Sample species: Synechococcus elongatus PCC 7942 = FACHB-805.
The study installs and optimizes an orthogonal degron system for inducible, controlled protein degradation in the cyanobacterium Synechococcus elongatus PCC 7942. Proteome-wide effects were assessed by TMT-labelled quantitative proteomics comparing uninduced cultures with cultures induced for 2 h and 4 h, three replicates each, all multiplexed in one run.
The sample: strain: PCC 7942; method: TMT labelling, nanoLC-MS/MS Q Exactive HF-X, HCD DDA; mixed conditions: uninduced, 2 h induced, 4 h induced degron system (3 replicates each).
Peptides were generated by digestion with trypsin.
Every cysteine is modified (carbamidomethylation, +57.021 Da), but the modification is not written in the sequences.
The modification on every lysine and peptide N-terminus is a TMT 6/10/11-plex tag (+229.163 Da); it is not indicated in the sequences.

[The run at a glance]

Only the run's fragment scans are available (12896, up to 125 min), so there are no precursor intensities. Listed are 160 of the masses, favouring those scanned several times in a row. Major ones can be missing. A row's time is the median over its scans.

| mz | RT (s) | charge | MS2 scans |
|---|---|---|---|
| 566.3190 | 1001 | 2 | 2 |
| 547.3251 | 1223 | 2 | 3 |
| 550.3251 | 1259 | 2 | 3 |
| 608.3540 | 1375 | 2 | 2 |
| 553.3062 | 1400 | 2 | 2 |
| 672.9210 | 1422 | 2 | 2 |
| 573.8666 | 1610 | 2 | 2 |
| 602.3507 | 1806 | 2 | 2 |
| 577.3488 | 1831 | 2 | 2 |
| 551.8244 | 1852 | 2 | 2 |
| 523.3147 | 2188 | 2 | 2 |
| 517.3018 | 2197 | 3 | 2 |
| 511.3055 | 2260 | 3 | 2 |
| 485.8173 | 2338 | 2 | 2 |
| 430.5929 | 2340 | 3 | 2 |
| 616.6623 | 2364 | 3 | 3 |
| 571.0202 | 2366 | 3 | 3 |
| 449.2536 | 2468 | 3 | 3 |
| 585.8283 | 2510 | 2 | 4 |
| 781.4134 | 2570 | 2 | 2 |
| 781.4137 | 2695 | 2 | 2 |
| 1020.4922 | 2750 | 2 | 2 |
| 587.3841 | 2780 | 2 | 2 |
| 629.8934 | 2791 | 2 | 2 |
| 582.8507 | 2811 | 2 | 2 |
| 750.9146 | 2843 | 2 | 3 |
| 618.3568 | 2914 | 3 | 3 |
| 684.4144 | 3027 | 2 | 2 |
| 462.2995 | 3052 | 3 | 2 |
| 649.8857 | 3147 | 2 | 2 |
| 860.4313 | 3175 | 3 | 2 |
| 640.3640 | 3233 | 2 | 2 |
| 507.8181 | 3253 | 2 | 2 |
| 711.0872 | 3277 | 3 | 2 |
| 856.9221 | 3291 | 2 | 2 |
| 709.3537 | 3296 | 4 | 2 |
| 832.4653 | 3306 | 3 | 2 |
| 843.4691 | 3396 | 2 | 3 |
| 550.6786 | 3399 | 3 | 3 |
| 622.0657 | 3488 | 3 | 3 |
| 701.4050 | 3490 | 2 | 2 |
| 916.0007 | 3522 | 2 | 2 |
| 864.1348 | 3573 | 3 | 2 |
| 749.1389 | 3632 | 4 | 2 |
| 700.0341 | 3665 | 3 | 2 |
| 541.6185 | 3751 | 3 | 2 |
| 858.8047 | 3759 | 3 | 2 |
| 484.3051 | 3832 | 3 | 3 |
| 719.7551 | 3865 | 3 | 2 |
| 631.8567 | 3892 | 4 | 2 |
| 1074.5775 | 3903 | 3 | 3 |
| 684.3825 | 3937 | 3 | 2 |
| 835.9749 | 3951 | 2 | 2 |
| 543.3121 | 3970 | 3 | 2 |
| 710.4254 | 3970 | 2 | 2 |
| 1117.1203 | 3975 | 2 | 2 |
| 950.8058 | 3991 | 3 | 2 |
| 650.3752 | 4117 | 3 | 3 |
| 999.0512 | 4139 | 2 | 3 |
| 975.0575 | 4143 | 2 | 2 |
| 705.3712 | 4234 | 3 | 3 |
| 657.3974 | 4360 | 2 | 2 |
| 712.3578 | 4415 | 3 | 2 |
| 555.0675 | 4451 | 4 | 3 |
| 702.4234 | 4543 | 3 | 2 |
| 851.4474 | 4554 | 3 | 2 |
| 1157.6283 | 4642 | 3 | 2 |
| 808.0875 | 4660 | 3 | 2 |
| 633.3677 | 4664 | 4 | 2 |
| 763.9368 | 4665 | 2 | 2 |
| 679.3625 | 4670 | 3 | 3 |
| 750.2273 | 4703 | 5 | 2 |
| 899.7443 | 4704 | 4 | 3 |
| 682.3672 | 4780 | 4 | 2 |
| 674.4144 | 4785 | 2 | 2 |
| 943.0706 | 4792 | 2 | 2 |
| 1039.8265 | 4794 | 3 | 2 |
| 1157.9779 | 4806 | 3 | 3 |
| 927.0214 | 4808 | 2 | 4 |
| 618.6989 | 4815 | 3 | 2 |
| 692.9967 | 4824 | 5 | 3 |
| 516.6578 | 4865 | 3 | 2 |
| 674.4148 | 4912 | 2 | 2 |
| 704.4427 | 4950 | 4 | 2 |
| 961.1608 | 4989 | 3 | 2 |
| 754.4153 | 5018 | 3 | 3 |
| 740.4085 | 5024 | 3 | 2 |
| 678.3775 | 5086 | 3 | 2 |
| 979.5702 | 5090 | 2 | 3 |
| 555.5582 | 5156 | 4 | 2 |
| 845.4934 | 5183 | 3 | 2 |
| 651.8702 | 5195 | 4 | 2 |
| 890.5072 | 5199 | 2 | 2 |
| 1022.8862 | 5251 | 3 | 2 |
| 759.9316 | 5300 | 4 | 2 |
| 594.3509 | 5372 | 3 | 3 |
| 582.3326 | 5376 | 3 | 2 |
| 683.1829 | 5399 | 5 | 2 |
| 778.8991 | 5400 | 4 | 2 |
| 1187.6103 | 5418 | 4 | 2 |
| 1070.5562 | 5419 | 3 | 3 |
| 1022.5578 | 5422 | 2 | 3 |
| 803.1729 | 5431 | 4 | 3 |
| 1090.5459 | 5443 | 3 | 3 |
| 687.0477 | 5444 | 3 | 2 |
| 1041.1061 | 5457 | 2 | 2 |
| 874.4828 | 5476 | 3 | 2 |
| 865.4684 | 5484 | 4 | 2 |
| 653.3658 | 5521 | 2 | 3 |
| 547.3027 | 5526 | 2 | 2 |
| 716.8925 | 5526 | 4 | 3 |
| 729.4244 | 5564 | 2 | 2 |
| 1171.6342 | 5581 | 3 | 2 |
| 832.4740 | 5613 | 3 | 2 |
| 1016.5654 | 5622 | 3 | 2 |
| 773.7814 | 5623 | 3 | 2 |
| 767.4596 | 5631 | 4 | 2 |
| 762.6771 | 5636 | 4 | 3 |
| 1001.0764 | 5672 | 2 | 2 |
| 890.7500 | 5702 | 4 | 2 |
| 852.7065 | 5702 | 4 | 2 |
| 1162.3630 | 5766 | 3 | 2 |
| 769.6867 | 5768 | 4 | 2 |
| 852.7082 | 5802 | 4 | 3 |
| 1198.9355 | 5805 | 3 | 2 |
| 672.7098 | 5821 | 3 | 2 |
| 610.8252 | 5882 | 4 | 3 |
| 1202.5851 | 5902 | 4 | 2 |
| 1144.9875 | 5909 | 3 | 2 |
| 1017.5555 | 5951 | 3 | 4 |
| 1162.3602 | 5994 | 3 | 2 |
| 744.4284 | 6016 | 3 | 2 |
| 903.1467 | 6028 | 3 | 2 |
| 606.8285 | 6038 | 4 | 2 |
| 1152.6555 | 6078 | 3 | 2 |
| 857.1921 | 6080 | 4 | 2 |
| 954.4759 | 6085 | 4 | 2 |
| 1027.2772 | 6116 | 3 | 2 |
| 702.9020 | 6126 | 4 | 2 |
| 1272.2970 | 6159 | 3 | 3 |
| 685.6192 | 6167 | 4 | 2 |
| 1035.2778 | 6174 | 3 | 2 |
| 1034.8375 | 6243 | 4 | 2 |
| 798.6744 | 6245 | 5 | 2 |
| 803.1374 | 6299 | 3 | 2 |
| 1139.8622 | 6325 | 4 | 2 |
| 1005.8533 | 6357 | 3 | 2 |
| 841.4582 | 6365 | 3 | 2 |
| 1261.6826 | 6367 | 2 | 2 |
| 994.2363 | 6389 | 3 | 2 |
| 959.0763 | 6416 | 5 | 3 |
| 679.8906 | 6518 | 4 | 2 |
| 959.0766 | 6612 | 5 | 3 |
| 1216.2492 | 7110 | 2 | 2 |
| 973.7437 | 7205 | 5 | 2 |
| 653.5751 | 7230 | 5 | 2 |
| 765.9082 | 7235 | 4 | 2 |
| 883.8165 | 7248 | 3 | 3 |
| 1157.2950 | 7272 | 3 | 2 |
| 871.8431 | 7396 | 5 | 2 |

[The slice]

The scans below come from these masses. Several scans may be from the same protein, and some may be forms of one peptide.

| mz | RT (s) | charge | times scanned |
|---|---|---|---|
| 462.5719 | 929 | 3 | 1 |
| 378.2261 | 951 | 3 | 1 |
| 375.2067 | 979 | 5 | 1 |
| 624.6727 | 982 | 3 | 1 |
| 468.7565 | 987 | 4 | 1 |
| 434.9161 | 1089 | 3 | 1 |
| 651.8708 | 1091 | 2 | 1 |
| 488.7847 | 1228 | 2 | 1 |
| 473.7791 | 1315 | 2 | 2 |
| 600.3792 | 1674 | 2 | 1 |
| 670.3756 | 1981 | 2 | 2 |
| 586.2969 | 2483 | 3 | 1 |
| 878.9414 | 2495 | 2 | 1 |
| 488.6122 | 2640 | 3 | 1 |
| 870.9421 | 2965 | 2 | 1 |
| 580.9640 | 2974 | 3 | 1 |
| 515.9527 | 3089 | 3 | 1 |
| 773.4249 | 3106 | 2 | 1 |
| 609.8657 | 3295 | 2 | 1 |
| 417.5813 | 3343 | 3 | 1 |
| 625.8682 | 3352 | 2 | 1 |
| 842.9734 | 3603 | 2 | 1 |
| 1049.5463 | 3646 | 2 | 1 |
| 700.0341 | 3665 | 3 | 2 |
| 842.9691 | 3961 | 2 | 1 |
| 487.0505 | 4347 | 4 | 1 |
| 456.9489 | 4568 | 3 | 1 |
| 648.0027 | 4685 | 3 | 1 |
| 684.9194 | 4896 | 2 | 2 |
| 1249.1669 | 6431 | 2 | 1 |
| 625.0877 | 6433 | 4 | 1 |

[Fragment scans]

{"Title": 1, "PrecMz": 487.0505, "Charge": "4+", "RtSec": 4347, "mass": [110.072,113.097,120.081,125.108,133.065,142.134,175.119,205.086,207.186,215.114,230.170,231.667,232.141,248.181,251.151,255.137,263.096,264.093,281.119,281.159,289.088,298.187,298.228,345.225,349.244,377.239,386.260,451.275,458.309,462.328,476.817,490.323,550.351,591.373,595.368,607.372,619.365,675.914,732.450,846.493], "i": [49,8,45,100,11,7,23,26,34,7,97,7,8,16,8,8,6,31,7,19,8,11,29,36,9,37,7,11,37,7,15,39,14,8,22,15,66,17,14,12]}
First choice: FIELNFKHLLGR
Reliability: 99%
Close rivals: none
From: Phycobilisome rod linker polypeptide (Synpcc7942_1049, Q31PE0)
Matched peaks:
y1	175.119
y2	232.141
y3	345.225
y4	458.309
y5	595.368
y5(2+)	298.187
y6(2+)	476.817
y7(2+)	550.351
y8(2+)	607.372
b1	377.239
b2	490.323
b3	619.365
b4	732.450
b5	846.493
b7(2+)	675.914
y2-NH3	215.114
a1	349.244
a2	462.328
a3	591.373
int(HL)	251.151
imm H	110.072
imm F	120.081
whole tag	230.170

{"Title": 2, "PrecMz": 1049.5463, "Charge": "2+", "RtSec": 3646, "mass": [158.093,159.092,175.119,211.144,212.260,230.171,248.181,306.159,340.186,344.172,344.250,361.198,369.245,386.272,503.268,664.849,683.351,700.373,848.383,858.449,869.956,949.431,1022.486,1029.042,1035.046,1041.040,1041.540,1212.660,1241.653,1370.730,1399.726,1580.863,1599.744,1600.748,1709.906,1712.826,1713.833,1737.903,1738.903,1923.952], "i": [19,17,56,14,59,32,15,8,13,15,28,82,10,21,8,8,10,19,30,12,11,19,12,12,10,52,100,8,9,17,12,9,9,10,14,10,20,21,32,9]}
First choice: RLGFSAYSESAPLEWR
Reliability: 90%
Close rivals: none
From: Phycobilisome rod linker polypeptide (Synpcc7942_1049, Q31PE0)
Matched peaks:
y1	175.119
y2	361.198
y5	700.373
y7	858.449
y14	1599.744
y15	1712.826
b1	386.272
b14	1737.903
y1-NH3	158.093
y2-NH3	344.172
y5-NH3	683.351
a14	1709.906
parent-NH3(2+)	1041.040
int(PL)	211.144
int(PLE)	340.186
imm W	159.092
whole tag	230.171
parent-NH3(2+) iso1	1041.540
y14 iso1	1600.748
y15 iso1	1713.833
b14 iso1	1738.903

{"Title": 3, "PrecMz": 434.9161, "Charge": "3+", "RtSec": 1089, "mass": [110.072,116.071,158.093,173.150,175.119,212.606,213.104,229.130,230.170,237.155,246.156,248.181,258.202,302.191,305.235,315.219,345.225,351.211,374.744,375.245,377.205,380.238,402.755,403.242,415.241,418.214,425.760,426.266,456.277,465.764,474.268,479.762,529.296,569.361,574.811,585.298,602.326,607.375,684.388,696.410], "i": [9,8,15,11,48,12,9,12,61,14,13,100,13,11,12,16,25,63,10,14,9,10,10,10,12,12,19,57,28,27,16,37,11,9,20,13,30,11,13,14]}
First choice: SRLDQEVAR
Reliability: 99%
Close rivals: none
From: Phycobilisome rod linker polypeptide (Synpcc7942_1049, Q31PE0)
Matched peaks:
y1	175.119
y2	246.156
y3	345.225
y4	474.268
y5	602.326
b2(2+)	237.155
b4(2+)	351.211
b5(2+)	415.241
b6(2+)	479.762
b7(2+)	529.296
y1-NH3	158.093
y2-NH3	229.130
y5-NH3	585.298
b2-NH3	456.277
b3-NH3	569.361
b4-NH3	684.388
whole tag	230.170

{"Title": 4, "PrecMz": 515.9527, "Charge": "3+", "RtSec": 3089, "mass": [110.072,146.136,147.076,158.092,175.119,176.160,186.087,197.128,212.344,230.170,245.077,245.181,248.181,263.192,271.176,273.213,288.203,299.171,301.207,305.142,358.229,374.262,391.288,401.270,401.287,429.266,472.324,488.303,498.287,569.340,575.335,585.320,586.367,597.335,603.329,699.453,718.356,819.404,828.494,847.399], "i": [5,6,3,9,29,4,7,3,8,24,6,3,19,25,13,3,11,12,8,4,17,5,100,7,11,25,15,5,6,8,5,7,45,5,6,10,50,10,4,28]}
First choice: AGASSDEINAIIR
Reliability: 99%
Close rivals: none
From: Phycobilisome rod linker polypeptide (Synpcc7942_1049, Q31PE0)
Matched peaks:
y1	175.119
y2	288.203
y3	401.287
y4	472.324
y5	586.367
y6	699.453
y7	828.494
b1	301.207
b2	358.229
b3	429.266
b5	603.329
b6	718.356
b7	847.399
y1-NH3	158.092
y2-NH3	271.176
y5-NH3	569.340
b4-H2O	498.287
b5-H2O	585.320
a1	273.213
a3	401.270
a5	575.335
a7	819.404
int(NA)	186.087
int(DE)	245.077
int(INA)	299.171
whole tag	230.170

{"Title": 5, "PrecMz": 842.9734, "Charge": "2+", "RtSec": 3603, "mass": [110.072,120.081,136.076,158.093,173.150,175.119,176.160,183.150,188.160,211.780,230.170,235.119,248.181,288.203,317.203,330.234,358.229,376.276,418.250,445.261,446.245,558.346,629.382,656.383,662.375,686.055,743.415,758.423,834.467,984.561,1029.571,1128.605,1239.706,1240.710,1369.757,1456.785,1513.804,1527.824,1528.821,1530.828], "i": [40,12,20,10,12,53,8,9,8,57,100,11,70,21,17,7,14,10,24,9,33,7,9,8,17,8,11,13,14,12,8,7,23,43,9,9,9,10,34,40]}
First choice: SEPISLQINGELR
Reliability: 99%
Close rivals: none
From: Thiamine biosynthesis protein ThiS (Synpcc7942_1058, Q31PD1)
Matched peaks:
y1	175.119
y2	288.203
y9	1029.571
y11	1239.706
b1	317.203
b2	446.245
b4	656.383
b5	743.415
b7	984.561
y1-NH3	158.093
a2	418.250
parent-NH3(2+)	834.467
whole tag	230.170

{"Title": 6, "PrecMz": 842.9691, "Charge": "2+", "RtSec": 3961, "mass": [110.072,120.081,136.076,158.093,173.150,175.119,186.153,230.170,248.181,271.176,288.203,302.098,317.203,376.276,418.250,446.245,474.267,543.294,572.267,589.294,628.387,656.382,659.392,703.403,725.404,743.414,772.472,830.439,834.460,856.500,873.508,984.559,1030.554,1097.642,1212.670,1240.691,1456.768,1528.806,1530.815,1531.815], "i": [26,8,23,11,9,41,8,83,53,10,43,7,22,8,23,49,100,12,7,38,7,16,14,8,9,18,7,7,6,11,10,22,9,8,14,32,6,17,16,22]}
Same precursor as scan 5, but 6 min later. Recurring here: scan 5's b1, b2, b4, b5, b7, y1 and y2.
First choice: SEPISLQINGELR
Reliability: 90%
Close rivals: none
From: Thiamine biosynthesis protein ThiS (Synpcc7942_1058, Q31PD1)
Matched peaks:
y1	175.119
y2	288.203
y4	474.267
b1	317.203
b2	446.245
b3	543.294
b4	656.382
b5	743.414
b6	856.500
b7	984.559
b8	1097.642
y1-NH3	158.093
y2-NH3	271.176
b5-H2O	725.404
a2	418.250
a4	628.387
parent-NH3(2+)	834.460
whole tag	230.170

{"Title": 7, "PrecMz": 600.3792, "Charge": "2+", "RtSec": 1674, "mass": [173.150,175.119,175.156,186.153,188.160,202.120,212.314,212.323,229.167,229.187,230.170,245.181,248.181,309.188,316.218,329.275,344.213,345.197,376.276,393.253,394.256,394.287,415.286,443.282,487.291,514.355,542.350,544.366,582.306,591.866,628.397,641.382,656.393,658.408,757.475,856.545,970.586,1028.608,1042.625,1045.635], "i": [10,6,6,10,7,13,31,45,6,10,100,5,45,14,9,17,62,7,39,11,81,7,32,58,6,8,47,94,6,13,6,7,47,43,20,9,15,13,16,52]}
First choice: NVVNPAK
Reliability: 99%
Close rivals: none
From: Cytochrome c6 (petJ, P25935)
Matched peaks:
y1	376.276
y3	544.366
y4	658.408
y5	757.475
y6	856.545
b1	344.213
b2	443.282
b3	542.350
b4	656.393
y4-NH3	641.382
a1	316.218
a2	415.286
a3	514.355
a4	628.397
parent-NH3(2+)	591.866
whole tag	230.170

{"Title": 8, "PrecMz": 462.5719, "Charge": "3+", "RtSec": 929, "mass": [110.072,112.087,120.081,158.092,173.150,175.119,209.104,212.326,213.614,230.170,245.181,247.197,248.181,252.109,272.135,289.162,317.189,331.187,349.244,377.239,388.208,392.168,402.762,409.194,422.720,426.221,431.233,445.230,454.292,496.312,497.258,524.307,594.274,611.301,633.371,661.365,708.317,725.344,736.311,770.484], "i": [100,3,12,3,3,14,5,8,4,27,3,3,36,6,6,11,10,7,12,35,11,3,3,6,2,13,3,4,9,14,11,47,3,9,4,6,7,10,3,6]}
First choice: FFHNNAHNR
Reliability: 99%
Close rivals: none
From: Phycobilisome rod linker polypeptide (Synpcc7942_1049, Q31PE0)
Matched peaks:
y1	175.119
y2	289.162
y3	426.221
y3(2+)	213.614
y4	497.258
y5	611.301
y6	725.344
b1	377.239
b2	524.307
b3	661.365
b3(2+)	331.187
b4(2+)	388.208
b5(2+)	445.230
y1-NH3	158.092
y2-NH3	272.135
y3-NH3	409.194
y5-NH3	594.274
y6-NH3	708.317
a1	349.244
a2	496.312
a3	633.371
int(AH)	209.104
int(HN)	252.109
imm H	110.072
imm R-NH3	112.087
imm F	120.081
whole tag	230.170

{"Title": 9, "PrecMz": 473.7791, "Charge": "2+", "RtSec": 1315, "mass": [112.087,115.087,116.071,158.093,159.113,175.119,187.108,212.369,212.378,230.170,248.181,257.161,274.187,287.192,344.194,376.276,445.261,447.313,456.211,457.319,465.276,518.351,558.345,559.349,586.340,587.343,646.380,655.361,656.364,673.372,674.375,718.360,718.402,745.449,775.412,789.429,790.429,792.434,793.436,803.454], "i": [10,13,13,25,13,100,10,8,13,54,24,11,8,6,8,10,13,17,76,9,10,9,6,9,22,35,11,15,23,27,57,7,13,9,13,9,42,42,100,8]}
First choice: GGEISVR
Reliability: 99%
Close rivals: none
From: Phycobilisome rod linker polypeptide (Synpcc7942_1049, Q31PE0)
Matched peaks:
y1	175.119
y2	274.187
b1	287.192
b4	586.340
b5	673.372
y1-NH3	158.093
y2-NH3	257.161
y3-NH3	344.194
b5-H2O	655.361
a3	445.261
a4	558.345
imm R-NH3	112.087
whole tag	230.170

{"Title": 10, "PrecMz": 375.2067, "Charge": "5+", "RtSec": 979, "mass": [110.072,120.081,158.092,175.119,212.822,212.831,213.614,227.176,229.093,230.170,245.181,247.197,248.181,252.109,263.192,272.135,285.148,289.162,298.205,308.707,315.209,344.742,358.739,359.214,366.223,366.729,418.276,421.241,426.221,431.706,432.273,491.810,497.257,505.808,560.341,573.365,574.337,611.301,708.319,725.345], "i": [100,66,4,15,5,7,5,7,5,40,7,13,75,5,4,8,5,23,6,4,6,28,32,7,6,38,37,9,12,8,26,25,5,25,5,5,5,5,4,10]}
Compared with scan 8, this peptide measures about 486.30 Da heavier. Recurring here: that scan's y1, y2, y3, y3(2+), y4, y5 and y6. Moved by the same mass, divided by the ion's charge: that scan's b3(2+) to 574.337 (b5(2+) here).
First choice: EKFFHNNAHNR
Reliability: 99%
Close rivals: none
From: Phycobilisome rod linker polypeptide (Synpcc7942_1049, Q31PE0)
Matched peaks:
y1	175.119
y2	289.162
y3	426.221
y3(2+)	213.614
y4	497.257
y5	611.301
y6	725.345
y7(2+)	431.706
b1	359.214
b2(2+)	358.739
b3(2+)	432.273
b4(2+)	505.808
b5(2+)	574.337
b6(3+)	421.241
y1-NH3	158.092
y2-NH3	272.135
y6-NH3	708.319
int(NN)	229.093
int(HN)	252.109
imm H	110.072
imm F	120.081
whole tag	230.170

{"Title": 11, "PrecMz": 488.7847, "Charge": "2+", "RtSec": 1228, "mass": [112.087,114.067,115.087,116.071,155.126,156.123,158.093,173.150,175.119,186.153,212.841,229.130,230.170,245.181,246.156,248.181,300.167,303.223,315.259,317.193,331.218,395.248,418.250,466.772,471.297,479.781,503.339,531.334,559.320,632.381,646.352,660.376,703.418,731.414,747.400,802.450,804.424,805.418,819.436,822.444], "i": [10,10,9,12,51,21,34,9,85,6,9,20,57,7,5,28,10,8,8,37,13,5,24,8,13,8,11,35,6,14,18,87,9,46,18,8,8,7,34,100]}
First choice: TSLEAAR
Reliability: 99%
Close rivals: none
From: Phycobilisome rod linker polypeptide (Synpcc7942_1049, Q31PE0)
Matched peaks:
y1	175.119
y2	246.156
y3	317.193
y5	559.320
y6	646.352
b1	331.218
b2	418.250
b3	531.334
b4	660.376
b5	731.414
b6	802.450
y1-NH3	158.093
y2-NH3	229.130
y3-NH3	300.167
a1	303.223
a3	503.339
a4	632.381
a5	703.418
parent-H2O(2+)	479.781
imm R-NH3	112.087
whole tag	230.170

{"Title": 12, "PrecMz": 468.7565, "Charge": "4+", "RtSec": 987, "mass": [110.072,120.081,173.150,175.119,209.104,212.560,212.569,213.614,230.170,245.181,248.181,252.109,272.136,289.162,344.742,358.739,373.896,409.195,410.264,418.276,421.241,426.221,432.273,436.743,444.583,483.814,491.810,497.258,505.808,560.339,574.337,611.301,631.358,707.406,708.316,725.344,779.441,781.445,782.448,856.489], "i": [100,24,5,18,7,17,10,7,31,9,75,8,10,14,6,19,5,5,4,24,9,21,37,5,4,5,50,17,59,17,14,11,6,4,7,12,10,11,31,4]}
The same neutral mass as scan 10, at another charge and at about the same time. Recurring here: that scan's b6(3+), y1, y2, y3, y3(2+), y4, y5 and y6.
First choice: EKFFHNNAHNR
Reliability: 99%
Close rivals: none
From: Phycobilisome rod linker polypeptide (Synpcc7942_1049, Q31PE0)
Matched peaks:
y1	175.119
y2	289.162
y3	426.221
y3(2+)	213.614
y4	497.258
y5	611.301
y6	725.344
b2(2+)	358.739
b3(2+)	432.273
b4(2+)	505.808
b5(2+)	574.337
b6(2+)	631.358
b6(3+)	421.241
y2-NH3	272.136
y3-NH3	409.195
y6-NH3	708.316
int(AH)	209.104
int(HN)	252.109
imm H	110.072
imm F	120.081
whole tag	230.170

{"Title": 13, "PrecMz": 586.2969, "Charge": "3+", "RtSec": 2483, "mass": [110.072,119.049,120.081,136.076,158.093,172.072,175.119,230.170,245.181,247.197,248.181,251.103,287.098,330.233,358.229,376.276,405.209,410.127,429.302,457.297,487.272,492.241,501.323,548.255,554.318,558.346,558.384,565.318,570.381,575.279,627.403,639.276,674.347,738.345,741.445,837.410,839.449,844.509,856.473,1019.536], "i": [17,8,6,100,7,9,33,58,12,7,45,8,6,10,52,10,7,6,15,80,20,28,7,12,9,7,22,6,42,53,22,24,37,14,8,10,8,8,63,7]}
First choice: QVLGNDYVM(+15.99)STER
Reliability: 99%
Close rivals: none
From: Phycobilisome rod linker polypeptide (Synpcc7942_1049, Q31PE0)
Matched peaks:
y1	175.119
y3	405.209
y4	492.241
y5	639.276
y6	738.345
b1	358.229
b2	457.297
b3	570.381
b4	627.403
b5	741.445
b6	856.473
b7	1019.536
y1-NH3	158.093
y5-CH4SO	575.279
y6-CH4SO	674.347
y7-CH4SO	837.410
b6-NH3	839.449
a1	330.233
a2	429.302
int(GN)	172.072
int(GND)	287.098
imm Y	136.076
whole tag	230.170

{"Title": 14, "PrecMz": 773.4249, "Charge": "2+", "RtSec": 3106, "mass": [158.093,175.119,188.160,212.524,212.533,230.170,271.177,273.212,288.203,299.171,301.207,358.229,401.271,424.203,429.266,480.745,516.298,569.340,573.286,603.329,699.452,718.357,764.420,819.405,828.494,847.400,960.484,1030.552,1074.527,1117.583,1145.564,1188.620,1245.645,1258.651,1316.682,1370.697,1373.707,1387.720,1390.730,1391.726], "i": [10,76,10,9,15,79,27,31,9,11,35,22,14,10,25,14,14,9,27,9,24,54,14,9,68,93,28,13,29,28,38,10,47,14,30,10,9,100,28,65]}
Same neutral mass as scan 4, in a different charge state and at about the same time. Shared peaks include scan 4's b3, b5, b6, b7, y1, y2, y6 and y7.
First choice: AGASSDEINAIIR
Reliability: 99%
Close rivals: none
From: Phycobilisome rod linker polypeptide (Synpcc7942_1049, Q31PE0)
Matched peaks:
y1	175.119
y2	288.203
y6	699.452
y7	828.494
y9	1030.552
y10	1117.583
y11	1188.620
y12	1245.645
b1	301.207
b2	358.229
b3	429.266
b4	516.298
b5	603.329
b6	718.357
b7	847.400
b8	960.484
b9	1074.527
b10	1145.564
b11	1258.651
y1-NH3	158.093
y2-NH3	271.177
y5-NH3	569.340
a1	273.212
a3	401.271
a7	819.405
parent-H2O(2+)	764.420
int(INA)	299.171
whole tag	230.170

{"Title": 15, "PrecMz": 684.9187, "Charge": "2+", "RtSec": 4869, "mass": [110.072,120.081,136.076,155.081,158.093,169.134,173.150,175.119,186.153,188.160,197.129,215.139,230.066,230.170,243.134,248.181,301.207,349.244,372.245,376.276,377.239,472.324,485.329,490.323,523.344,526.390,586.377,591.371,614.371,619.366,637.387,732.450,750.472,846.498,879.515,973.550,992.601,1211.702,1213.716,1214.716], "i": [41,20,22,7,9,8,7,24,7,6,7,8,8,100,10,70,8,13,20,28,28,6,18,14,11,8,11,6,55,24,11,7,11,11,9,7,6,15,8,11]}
Relative to scan 1, the neutral mass is about 576.35 Da lighter. The peaks in common include scan 1's b1, b2, b3, b4 and b5.
First choice: FIELNFK
Reliability: 99%
Close rivals: none
From: Phycobilisome rod linker polypeptide (Synpcc7942_1049, Q31PE0)
Matched peaks:
y1	376.276
y2	523.344
y3	637.387
y4	750.472
y5	879.515
y6	992.601
b1	377.239
b2	490.323
b3	619.366
b4	732.450
b5	846.498
a1	349.244
a3	591.371
imm F	120.081
whole tag	230.170

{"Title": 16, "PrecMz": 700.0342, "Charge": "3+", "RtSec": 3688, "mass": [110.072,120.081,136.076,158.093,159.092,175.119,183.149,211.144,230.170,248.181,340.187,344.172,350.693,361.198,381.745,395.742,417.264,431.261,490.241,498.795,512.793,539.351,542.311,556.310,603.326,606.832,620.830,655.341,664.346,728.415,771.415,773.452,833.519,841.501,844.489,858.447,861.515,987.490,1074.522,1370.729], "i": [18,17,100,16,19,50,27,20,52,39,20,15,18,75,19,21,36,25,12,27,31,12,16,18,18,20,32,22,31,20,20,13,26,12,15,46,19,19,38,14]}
The same neutral mass as scan 2, in a different charge state. The peaks in common include that scan's y1, y2 and y7.
First choice: RLGFSAYSESAPLEWR
Reliability: 99%
Close rivals: none
From: Phycobilisome rod linker polypeptide (Synpcc7942_1049, Q31PE0)
Matched peaks:
y1	175.119
y2	361.198
y3	490.241
y4	603.326
y5(2+)	350.693
y6	771.415
y7	858.447
y8	987.490
y9	1074.522
b5(2+)	395.742
b6	861.515
b6(2+)	431.261
b7(2+)	512.793
b8(2+)	556.310
b9(2+)	620.830
b10(2+)	664.346
y1-NH3	158.093
y2-NH3	344.172
b3-NH3	539.351
b5-NH3	773.452
b6-NH3	844.489
b10-H2O(2+)	655.341
a6	833.519
int(PL-CO)	183.149
int(PL)	211.144
int(PLE)	340.187
imm F	120.081
imm Y	136.076
imm W	159.092
whole tag	230.170

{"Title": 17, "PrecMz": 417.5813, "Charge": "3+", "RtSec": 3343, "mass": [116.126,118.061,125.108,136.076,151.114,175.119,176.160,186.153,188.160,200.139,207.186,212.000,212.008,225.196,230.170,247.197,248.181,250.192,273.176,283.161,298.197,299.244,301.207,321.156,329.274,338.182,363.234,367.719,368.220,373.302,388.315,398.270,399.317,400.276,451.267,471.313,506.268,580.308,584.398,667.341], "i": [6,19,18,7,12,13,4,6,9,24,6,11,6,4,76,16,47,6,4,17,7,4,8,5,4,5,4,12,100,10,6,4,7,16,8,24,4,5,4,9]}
First choice: AVALSELYR
Reliability: 99%
Close rivals: none
From: Phycobilisome rod linker polypeptide (Synpcc7942_1049, Q31PE0)
Matched peaks:
y1	175.119
y2	338.182
y3	451.267
y4	580.308
y5	667.341
b1	301.207
b2	400.276
b3	471.313
b4	584.398
y2-NH3	321.156
imm Y	136.076
whole tag	230.170

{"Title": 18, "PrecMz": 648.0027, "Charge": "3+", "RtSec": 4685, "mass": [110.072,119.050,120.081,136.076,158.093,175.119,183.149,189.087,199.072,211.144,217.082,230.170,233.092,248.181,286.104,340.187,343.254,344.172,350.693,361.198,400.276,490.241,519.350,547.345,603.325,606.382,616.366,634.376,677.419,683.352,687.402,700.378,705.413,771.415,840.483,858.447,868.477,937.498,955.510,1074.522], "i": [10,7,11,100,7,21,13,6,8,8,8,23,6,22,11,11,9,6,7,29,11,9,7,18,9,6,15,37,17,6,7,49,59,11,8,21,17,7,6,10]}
Compared with scan 2, this peptide measures about 156.09 Da lighter. The peaks in common include that scan's y1, y2, y5 and y7.
First choice: LGFSAYSESAPLEWR
Reliability: 99%
Close rivals: none
From: Phycobilisome rod linker polypeptide (Synpcc7942_1049, Q31PE0)
Matched peaks:
y1	175.119
y2	361.198
y3	490.241
y4	603.325
y5	700.378
y5(2+)	350.693
y6	771.415
y7	858.447
y9	1074.522
b1	343.254
b2	400.276
b3	547.345
b4	634.376
b5	705.413
b6	868.477
b7	955.510
y1-NH3	158.093
y2-NH3	344.172
y5-NH3	683.352
b4-H2O	616.366
b5-H2O	687.402
b7-H2O	937.498
a3	519.350
a4	606.382
a5	677.419
a6	840.483
int(PL-CO)	183.149
int(SE-CO)	189.087
int(SE-H2O)	199.072
int(PL)	211.144
int(SE)	217.082
int(PLE)	340.187
imm F	120.081
imm Y	136.076
whole tag	230.170

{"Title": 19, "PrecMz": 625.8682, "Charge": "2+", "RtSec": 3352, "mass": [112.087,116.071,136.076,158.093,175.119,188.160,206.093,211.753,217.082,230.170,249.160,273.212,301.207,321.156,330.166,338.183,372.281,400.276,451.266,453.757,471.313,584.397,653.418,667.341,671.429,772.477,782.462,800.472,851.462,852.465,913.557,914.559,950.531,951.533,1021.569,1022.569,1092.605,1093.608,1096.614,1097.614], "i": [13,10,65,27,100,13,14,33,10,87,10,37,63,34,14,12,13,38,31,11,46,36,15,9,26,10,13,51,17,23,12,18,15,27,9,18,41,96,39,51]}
The same neutral mass as scan 17, at another charge and at about the same time. The peaks in common include scan 17's b1, b2, b3, b4, y1, y2, y3 and y5.
First choice: AVALSELYR
Reliability: 99%
Close rivals: none
From: Phycobilisome rod linker polypeptide (Synpcc7942_1049, Q31PE0)
Matched peaks:
y1	175.119
y2	338.183
y3	451.266
y5	667.341
y7	851.462
y8	950.531
b1	301.207
b2	400.276
b3	471.313
b4	584.397
b5	671.429
b6	800.472
b7	913.557
y1-NH3	158.093
y2-NH3	321.156
b5-H2O	653.418
b6-H2O	782.462
a1	273.212
a2	372.281
a6	772.477
int(SE)	217.082
int(LSE)	330.166
imm R-NH3	112.087
imm Y	136.076
whole tag	230.170

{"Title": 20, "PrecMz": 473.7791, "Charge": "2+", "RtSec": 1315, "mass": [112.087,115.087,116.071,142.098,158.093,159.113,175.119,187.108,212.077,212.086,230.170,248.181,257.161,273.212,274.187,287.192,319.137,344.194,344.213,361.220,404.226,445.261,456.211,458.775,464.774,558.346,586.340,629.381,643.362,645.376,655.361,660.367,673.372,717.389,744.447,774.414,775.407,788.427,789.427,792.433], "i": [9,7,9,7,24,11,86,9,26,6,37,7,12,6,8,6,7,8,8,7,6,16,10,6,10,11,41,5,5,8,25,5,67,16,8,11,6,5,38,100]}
Same precursor as scan 9 and at about the same time. Recurring here: scan 9's b1, b4, b5, y1 and y2.
First choice: GGEISVR
Reliability: 99%
Close rivals: none
From: Phycobilisome rod linker polypeptide (Synpcc7942_1049, Q31PE0)
Matched peaks:
y1	175.119
y2	274.187
y3	361.220
y6	660.367
b1	287.192
b2	344.213
b4	586.340
b5	673.372
y1-NH3	158.093
y2-NH3	257.161
y3-NH3	344.194
b5-H2O	655.361
a3	445.261
a4	558.346
a5	645.376
parent-H2O(2+)	464.774
int(SV-CO)	159.113
int(SV)	187.108
imm R-NH3	112.087
whole tag	230.170

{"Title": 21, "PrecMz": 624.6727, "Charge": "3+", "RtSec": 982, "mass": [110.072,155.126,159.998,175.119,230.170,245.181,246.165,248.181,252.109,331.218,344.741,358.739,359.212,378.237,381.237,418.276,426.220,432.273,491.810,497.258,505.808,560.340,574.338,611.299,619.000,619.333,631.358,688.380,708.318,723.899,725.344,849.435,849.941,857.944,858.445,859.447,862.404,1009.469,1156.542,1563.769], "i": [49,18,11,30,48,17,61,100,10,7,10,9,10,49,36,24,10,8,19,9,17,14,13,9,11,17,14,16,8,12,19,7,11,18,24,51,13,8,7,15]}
Same neutral mass as scan 12, at another charge and at about the same time. The peaks in common include scan 12's b4(2+), b5(2+), b6(2+), y1, y3, y4, y5 and y6.
First choice: EKFFHNNAHNR
Reliability: 99%
Close rivals: none
From: Phycobilisome rod linker polypeptide (Synpcc7942_1049, Q31PE0)
Matched peaks:
y1	175.119
y3	426.220
y4	497.258
y5	611.299
y6	725.344
y7	862.404
y8	1009.469
y9	1156.542
b1	359.212
b2(2+)	358.739
b3(2+)	432.273
b4(2+)	505.808
b5(2+)	574.338
b6(2+)	631.358
b7(2+)	688.380
b8(2+)	723.899
y6-NH3	708.318
a1	331.218
parent-NH3(3+)	619.000
imm H	110.072
whole tag	230.170
parent-NH3(3+) iso1	619.333

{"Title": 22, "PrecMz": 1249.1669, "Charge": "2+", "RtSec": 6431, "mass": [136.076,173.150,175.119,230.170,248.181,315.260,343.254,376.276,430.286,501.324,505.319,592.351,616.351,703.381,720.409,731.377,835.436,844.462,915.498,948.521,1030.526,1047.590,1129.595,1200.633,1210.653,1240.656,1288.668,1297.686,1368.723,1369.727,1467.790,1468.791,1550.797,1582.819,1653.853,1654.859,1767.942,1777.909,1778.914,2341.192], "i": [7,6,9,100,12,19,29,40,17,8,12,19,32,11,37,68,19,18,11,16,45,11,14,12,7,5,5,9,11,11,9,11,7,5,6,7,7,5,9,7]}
First choice: LSADDIADVASYVLDQSEK
Reliability: 99%
Close rivals: none
From: Cytochrome c6 (petJ, P25935)
Matched peaks:
y1	376.276
y2	505.319
y3	592.351
y4	720.409
y5	835.436
y6	948.521
y7	1047.590
y8	1210.653
y9	1297.686
y10	1368.723
y11	1467.790
y12	1582.819
y13	1653.853
b1	343.254
b2	430.286
b3	501.324
b4	616.351
b5	731.377
b6	844.462
b7	915.498
b8	1030.526
b9	1129.595
b10	1200.633
b15	1777.909
y4-NH3	703.381
a1	315.260
parent-NH3(2+)	1240.656
imm Y	136.076
whole tag	230.170
y10 iso1	1369.727
y11 iso1	1468.791
y13 iso1	1654.859
b15 iso1	1778.914

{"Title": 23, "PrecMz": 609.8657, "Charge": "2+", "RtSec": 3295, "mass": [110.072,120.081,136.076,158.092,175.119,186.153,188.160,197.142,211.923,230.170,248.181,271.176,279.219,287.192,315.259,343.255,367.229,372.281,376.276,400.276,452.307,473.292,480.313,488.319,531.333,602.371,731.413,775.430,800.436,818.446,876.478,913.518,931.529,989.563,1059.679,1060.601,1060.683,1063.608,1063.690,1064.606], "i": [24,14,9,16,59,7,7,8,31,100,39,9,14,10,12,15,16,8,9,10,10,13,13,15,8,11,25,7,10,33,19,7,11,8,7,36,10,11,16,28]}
First choice: LTSAESLLR
Reliability: 99%
Close rivals: none
From: Phycobilisome rod linker polypeptide (Synpcc7942_1049, Q31PE0)
Matched peaks:
y1	175.119
y4	488.319
y7	775.430
y8	876.478
b1	343.255
b3	531.333
b4	602.371
b5	731.413
b6	818.446
b7	931.529
y1-NH3	158.092
y2-NH3	271.176
b6-H2O	800.436
b7-H2O	913.518
a1	315.259
whole tag	230.170

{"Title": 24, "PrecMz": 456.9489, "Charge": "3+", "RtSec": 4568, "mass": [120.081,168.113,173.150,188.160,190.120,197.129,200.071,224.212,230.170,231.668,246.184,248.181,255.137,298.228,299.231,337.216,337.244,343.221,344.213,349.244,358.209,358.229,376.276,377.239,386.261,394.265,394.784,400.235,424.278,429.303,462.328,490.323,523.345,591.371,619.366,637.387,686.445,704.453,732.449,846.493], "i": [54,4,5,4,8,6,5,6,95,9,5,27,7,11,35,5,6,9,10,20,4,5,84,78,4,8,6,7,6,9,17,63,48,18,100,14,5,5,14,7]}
Same neutral mass as scan 15, in a different charge state, but 5 min earlier. Shared peaks include scan 15's b1, b2, b3, b4, b5, y1, y2 and y3.
First choice: FIELNFK
Reliability: 99%
Close rivals: none
From: Phycobilisome rod linker polypeptide (Synpcc7942_1049, Q31PE0)
Matched peaks:
y1	376.276
y2	523.345
y3	637.387
b1	377.239
b2	490.323
b3	619.366
b4	732.449
b5	846.493
a1	349.244
a2	462.328
a3	591.371
a4	704.453
imm F	120.081
whole tag	230.170

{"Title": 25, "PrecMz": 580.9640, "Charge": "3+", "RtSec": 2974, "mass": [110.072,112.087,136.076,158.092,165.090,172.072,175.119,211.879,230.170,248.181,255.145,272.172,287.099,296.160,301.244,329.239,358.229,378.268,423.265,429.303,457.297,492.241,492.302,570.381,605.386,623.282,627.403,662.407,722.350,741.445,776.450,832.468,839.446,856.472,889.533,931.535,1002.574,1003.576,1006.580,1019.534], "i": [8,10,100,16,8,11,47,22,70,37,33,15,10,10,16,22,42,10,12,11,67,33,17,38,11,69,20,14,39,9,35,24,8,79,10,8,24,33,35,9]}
Against scan 13, the neutral mass is about 16.00 Da lighter. Recurring here: scan 13's b2, b3, b4, b5, b6, b7, y1 and y4. Moved by the same mass: that scan's y5 to 623.282, y6 to 722.350.
First choice: QVLGNDYVMSTER
Reliability: 99%
Close rivals: none
From: Phycobilisome rod linker polypeptide (Synpcc7942_1049, Q31PE0)
Matched peaks:
y1	175.119
y4	492.241
y5	623.282
y6	722.350
b1	358.229
b2	457.297
b3	570.381
b4	627.403
b5	741.445
b6	856.472
b7	1019.534
y1-NH3	158.092
b6-NH3	839.446
a2	429.303
int(GN)	172.072
int(GND)	287.099
imm R-NH3	112.087
imm Y	136.076
whole tag	230.170
Likely co-fragmented peptide: VYIGNLPR, 2+, precursor 580.85. Ions: y2 272.172, b2 492.302, b3 605.386, b4 662.407, b5 776.450, y7 832.468, b6 889.533

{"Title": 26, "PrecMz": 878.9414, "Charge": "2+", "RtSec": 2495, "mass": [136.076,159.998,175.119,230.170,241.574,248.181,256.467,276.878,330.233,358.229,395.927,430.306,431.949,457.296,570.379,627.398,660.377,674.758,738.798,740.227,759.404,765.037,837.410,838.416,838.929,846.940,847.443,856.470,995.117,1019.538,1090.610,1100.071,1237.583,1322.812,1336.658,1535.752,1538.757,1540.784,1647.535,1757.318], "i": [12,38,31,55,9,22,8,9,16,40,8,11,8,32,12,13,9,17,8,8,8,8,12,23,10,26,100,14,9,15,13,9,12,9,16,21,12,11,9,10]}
The same neutral mass as scan 13, at another charge and at about the same time. Shared peaks include that scan's b1, b2, b3, b4, b6, b7 and y1.
First choice: QVLGNDYVM(+15.99)STER
Reliability: 99%
Close rivals: none
From: Phycobilisome rod linker polypeptide (Synpcc7942_1049, Q31PE0)
Matched peaks:
y1	175.119
b1	358.229
b2	457.296
b3	570.379
b4	627.398
b6	856.470
b7	1019.538
y7-CH4SO	837.410
a1	330.233
parent-CH4SO(2+)	846.940
imm Y	136.076
whole tag	230.170

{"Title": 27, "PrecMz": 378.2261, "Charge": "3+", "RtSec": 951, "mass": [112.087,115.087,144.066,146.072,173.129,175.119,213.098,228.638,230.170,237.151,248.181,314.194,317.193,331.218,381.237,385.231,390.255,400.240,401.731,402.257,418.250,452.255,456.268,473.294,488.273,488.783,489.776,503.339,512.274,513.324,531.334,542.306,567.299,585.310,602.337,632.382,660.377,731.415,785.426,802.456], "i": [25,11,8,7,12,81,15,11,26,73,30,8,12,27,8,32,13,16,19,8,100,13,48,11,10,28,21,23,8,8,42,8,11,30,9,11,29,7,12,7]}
Compared with scan 11, the neutral mass is about 156.10 Da heavier. The peaks in common include that scan's b1, b2, b3, b4, b5, b6 and y1. Shifted by that mass: scan 11's y2 to 402.257 (y3 here), y3 to 473.294 (y4 here).
First choice: TSLEAARR
Reliability: 99%
Close rivals: none
From: Phycobilisome rod linker polypeptide (Synpcc7942_1049, Q31PE0)
Matched peaks:
y1	175.119
y3	402.257
y4	473.294
y4(2+)	237.151
y5	602.337
y7(2+)	401.731
b1	331.218
b2	418.250
b3	531.334
b4	660.377
b5	731.415
b6	802.456
y2-NH3	314.194
y3-NH3	385.231
y4-NH3	456.268
y4-NH3(2+)	228.638
y5-NH3	585.310
y7-NH3	785.426
b2-H2O	400.240
b3-H2O	513.324
a2	390.255
a3	503.339
a4	632.382
imm R-NH3	112.087
whole tag	230.170

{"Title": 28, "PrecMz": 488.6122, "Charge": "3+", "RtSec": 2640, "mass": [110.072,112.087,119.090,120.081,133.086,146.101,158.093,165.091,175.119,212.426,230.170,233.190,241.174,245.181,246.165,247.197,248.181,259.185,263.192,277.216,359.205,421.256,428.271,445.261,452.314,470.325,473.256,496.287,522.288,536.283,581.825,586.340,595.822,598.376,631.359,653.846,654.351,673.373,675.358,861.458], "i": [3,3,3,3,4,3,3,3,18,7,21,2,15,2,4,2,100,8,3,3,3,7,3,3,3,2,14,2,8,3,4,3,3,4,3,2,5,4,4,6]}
Compared with scan 9, the neutral mass is about 517.27 Da heavier. Recurring here: scan 9's b4, b5 and y1.
First choice: GGEISVRDFVR
Reliability: 99%
Close rivals: none
From: Phycobilisome rod linker polypeptide (Synpcc7942_1049, Q31PE0)
Matched peaks:
y1	175.119
y3	421.256
y4	536.283
y8(2+)	496.287
b3	473.256
b4	586.340
b5	673.373
b8(2+)	522.288
b9(2+)	595.822
y1-NH3	158.093
y5-NH3	675.358
y7-NH3	861.458
a3	445.261
imm R-NH3	112.087
imm F	120.081
whole tag	230.170

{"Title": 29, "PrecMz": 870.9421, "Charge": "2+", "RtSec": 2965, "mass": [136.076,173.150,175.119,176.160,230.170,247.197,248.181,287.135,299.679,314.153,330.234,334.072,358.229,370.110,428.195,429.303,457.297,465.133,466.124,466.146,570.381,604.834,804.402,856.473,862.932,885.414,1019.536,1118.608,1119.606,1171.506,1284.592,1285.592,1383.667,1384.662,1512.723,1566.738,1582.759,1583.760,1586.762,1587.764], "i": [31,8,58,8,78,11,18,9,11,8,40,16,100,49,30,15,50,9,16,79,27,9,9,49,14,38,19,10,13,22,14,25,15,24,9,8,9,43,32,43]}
The same neutral mass as scan 25, in a different charge state and at about the same time. Shared peaks include that scan's b1, b2, b3, b6, b7 and y1.
First choice: QVLGNDYVMSTER
Reliability: 99%
Close rivals: none
From: Phycobilisome rod linker polypeptide (Synpcc7942_1049, Q31PE0)
Matched peaks:
y1	175.119
y7	885.414
y10	1171.506
y11	1284.592
y12	1383.667
b1	358.229
b2	457.297
b3	570.381
b6	856.473
b7	1019.536
b8	1118.608
y2-NH3	287.135
a1	330.234
a2	429.303
imm Y	136.076
whole tag	230.170
b8 iso1	1119.606
y12 iso1	1384.662

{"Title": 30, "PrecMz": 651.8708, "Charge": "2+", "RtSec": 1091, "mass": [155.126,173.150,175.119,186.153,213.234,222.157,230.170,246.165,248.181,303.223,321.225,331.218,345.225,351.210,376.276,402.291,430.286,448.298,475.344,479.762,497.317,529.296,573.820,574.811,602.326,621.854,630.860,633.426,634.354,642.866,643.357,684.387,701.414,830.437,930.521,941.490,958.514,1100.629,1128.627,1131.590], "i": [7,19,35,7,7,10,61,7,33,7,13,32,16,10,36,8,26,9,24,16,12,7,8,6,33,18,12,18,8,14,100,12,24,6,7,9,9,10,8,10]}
Same neutral mass as scan 3, in a different charge state and at about the same time. Recurring here: scan 3's b4(2+), b6(2+), b7(2+), y1, y3 and y5.
First choice: SRLDQEVAR
Reliability: 99%
Close rivals: none
From: Phycobilisome rod linker polypeptide (Synpcc7942_1049, Q31PE0)
Matched peaks:
y1	175.119
y3	345.225
y5	602.326
y7	830.437
b4	701.414
b4(2+)	351.210
b6	958.514
b6(2+)	479.762
b7(2+)	529.296
b8	1128.627
b4-NH3	684.387
b6-NH3	941.490
a6	930.521
a8	1100.629
parent-H2O(2+)	642.866
parent-NH3(2+)	643.357
whole tag	230.170

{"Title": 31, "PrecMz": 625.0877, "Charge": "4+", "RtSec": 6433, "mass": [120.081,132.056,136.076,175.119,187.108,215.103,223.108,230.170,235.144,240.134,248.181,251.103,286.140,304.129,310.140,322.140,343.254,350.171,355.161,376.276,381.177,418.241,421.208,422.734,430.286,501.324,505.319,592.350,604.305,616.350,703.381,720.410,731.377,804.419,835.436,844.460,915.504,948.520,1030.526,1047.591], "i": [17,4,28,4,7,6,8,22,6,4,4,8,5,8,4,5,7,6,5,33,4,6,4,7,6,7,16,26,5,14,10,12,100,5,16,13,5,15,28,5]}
The same neutral mass as scan 22, in a different charge state and at about the same time. The peaks in common include that scan's b8, y1, y2, y3, y4, y5, y6 and y7.
First choice: LSADDIADVASYVLDQSEK
Reliability: 90%
Close rivals: none
From: Cytochrome c6 (petJ, P25935)
Matched peaks:
y1	376.276
y2	505.319
y3	592.350
y4	720.410
y5	835.436
y6	948.520
y7	1047.591
b1	343.254
b2	430.286
b3	501.324
b4	616.350
b5	731.377
b6	844.460
b7	915.504
b8	1030.526
y4-NH3	703.381
int(DV-CO)	187.108
int(DV)	215.103
int(SY-CO)	223.108
int(SY)	251.103
int(ADV)	286.140
int(ASY-H2O)	304.129
int(ASY)	322.140
int(SYV)	350.171
int(VASY)	421.208
imm Y	136.076
whole tag	230.170

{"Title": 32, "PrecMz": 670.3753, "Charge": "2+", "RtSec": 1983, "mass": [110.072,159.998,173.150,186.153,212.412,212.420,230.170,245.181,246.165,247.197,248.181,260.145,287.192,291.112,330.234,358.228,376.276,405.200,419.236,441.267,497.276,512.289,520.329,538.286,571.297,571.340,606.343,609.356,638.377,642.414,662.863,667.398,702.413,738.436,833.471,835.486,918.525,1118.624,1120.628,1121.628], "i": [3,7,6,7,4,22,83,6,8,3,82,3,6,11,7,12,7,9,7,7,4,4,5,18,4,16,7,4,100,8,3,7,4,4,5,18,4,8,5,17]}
First choice: GAM(+15.99)PAFGSK
Reliability: 90%
Close rivals: none
From: Cytochrome c6 (petJ, P25935)
Matched peaks:
y1	376.276
y3	520.329
y4	667.398
y5	738.436
y6	835.486
b1	287.192
b2	358.228
y7-CH4SO	918.525
b3-CH4SO	441.267
b5-CH4SO	609.356
a2	330.234
parent-CH4SO(2+)	638.377
whole tag	230.170

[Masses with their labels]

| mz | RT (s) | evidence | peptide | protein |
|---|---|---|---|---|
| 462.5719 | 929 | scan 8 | FFHNNAHNR | Phycobilisome rod linker polypeptide (Q31PE0) |
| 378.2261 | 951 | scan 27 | TSLEAARR | Phycobilisome rod linker polypeptide (Q31PE0) |
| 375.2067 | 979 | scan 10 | EKFFHNNAHNR | Phycobilisome rod linker polypeptide (Q31PE0) |
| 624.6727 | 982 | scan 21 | EKFFHNNAHNR | Phycobilisome rod linker polypeptide (Q31PE0) |
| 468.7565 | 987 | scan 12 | EKFFHNNAHNR | Phycobilisome rod linker polypeptide (Q31PE0) |
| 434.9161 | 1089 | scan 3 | SRLDQEVAR | Phycobilisome rod linker polypeptide (Q31PE0) |
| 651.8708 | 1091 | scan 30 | SRLDQEVAR | Phycobilisome rod linker polypeptide (Q31PE0) |
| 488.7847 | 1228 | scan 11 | TSLEAAR | Phycobilisome rod linker polypeptide (Q31PE0) |
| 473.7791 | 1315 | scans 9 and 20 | GGEISVR | Phycobilisome rod linker polypeptide (Q31PE0) |
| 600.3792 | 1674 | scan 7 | NVVNPAK | petJ |
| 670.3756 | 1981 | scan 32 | GAM(+15.99)PAFGSK | petJ |
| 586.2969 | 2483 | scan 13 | QVLGNDYVM(+15.99)STER | Phycobilisome rod linker polypeptide (Q31PE0) |
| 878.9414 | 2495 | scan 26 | QVLGNDYVM(+15.99)STER | Phycobilisome rod linker polypeptide (Q31PE0) |
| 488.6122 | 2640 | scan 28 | GGEISVRDFVR | Phycobilisome rod linker polypeptide (Q31PE0) |
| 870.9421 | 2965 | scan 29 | QVLGNDYVMSTER | Phycobilisome rod linker polypeptide (Q31PE0) |
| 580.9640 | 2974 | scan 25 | QVLGNDYVMSTER | Phycobilisome rod linker polypeptide (Q31PE0) |
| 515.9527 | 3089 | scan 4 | AGASSDEINAIIR | Phycobilisome rod linker polypeptide (Q31PE0) |
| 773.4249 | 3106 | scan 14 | AGASSDEINAIIR | Phycobilisome rod linker polypeptide (Q31PE0) |
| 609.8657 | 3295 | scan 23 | LTSAESLLR | Phycobilisome rod linker polypeptide (Q31PE0) |
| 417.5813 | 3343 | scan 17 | AVALSELYR | Phycobilisome rod linker polypeptide (Q31PE0) |
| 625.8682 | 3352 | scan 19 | AVALSELYR | Phycobilisome rod linker polypeptide (Q31PE0) |
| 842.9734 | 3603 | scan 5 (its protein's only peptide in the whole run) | SEPISLQINGELR | Thiamine biosynthesis protein ThiS (Q31PD1) (rests on one peptide) |
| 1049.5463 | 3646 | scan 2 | RLGFSAYSESAPLEWR | Phycobilisome rod linker polypeptide (Q31PE0) |
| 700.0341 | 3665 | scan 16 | RLGFSAYSESAPLEWR | Phycobilisome rod linker polypeptide (Q31PE0) |
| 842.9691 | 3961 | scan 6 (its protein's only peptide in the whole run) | SEPISLQINGELR | Thiamine biosynthesis protein ThiS (Q31PD1) (rests on one peptide) |
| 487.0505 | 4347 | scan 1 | FIELNFKHLLGR | Phycobilisome rod linker polypeptide (Q31PE0) |
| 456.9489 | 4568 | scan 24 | FIELNFK | Phycobilisome rod linker polypeptide (Q31PE0) |
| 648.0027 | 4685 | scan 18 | LGFSAYSESAPLEWR | Phycobilisome rod linker polypeptide (Q31PE0) |
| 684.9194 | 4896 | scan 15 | FIELNFK | Phycobilisome rod linker polypeptide (Q31PE0) |
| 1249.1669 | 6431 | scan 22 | LSADDIADVASYVLDQSEK | petJ |
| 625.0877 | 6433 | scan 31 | LSADDIADVASYVLDQSEK | petJ |

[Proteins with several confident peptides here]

- Scans 1, 2, 3, 4, 8, 9, 10, 11, 12, 13, 14, 15, 16, 17, 18, 19, 20, 21, 23, 24, 25, 26, 27, 28, 29 and 30: 15 peptides of Phycobilisome rod linker polypeptide (Synpcc7942_1049, Q31PE0). These scans cover residues 2-37, 42-106 and 187-195 of its 273 residues.
- Scans 7, 22, 31 and 32: 3 peptides of Cytochrome c6 (petJ, P25935). These scans cover residues 47-53 and 80-107 of its 111 residues.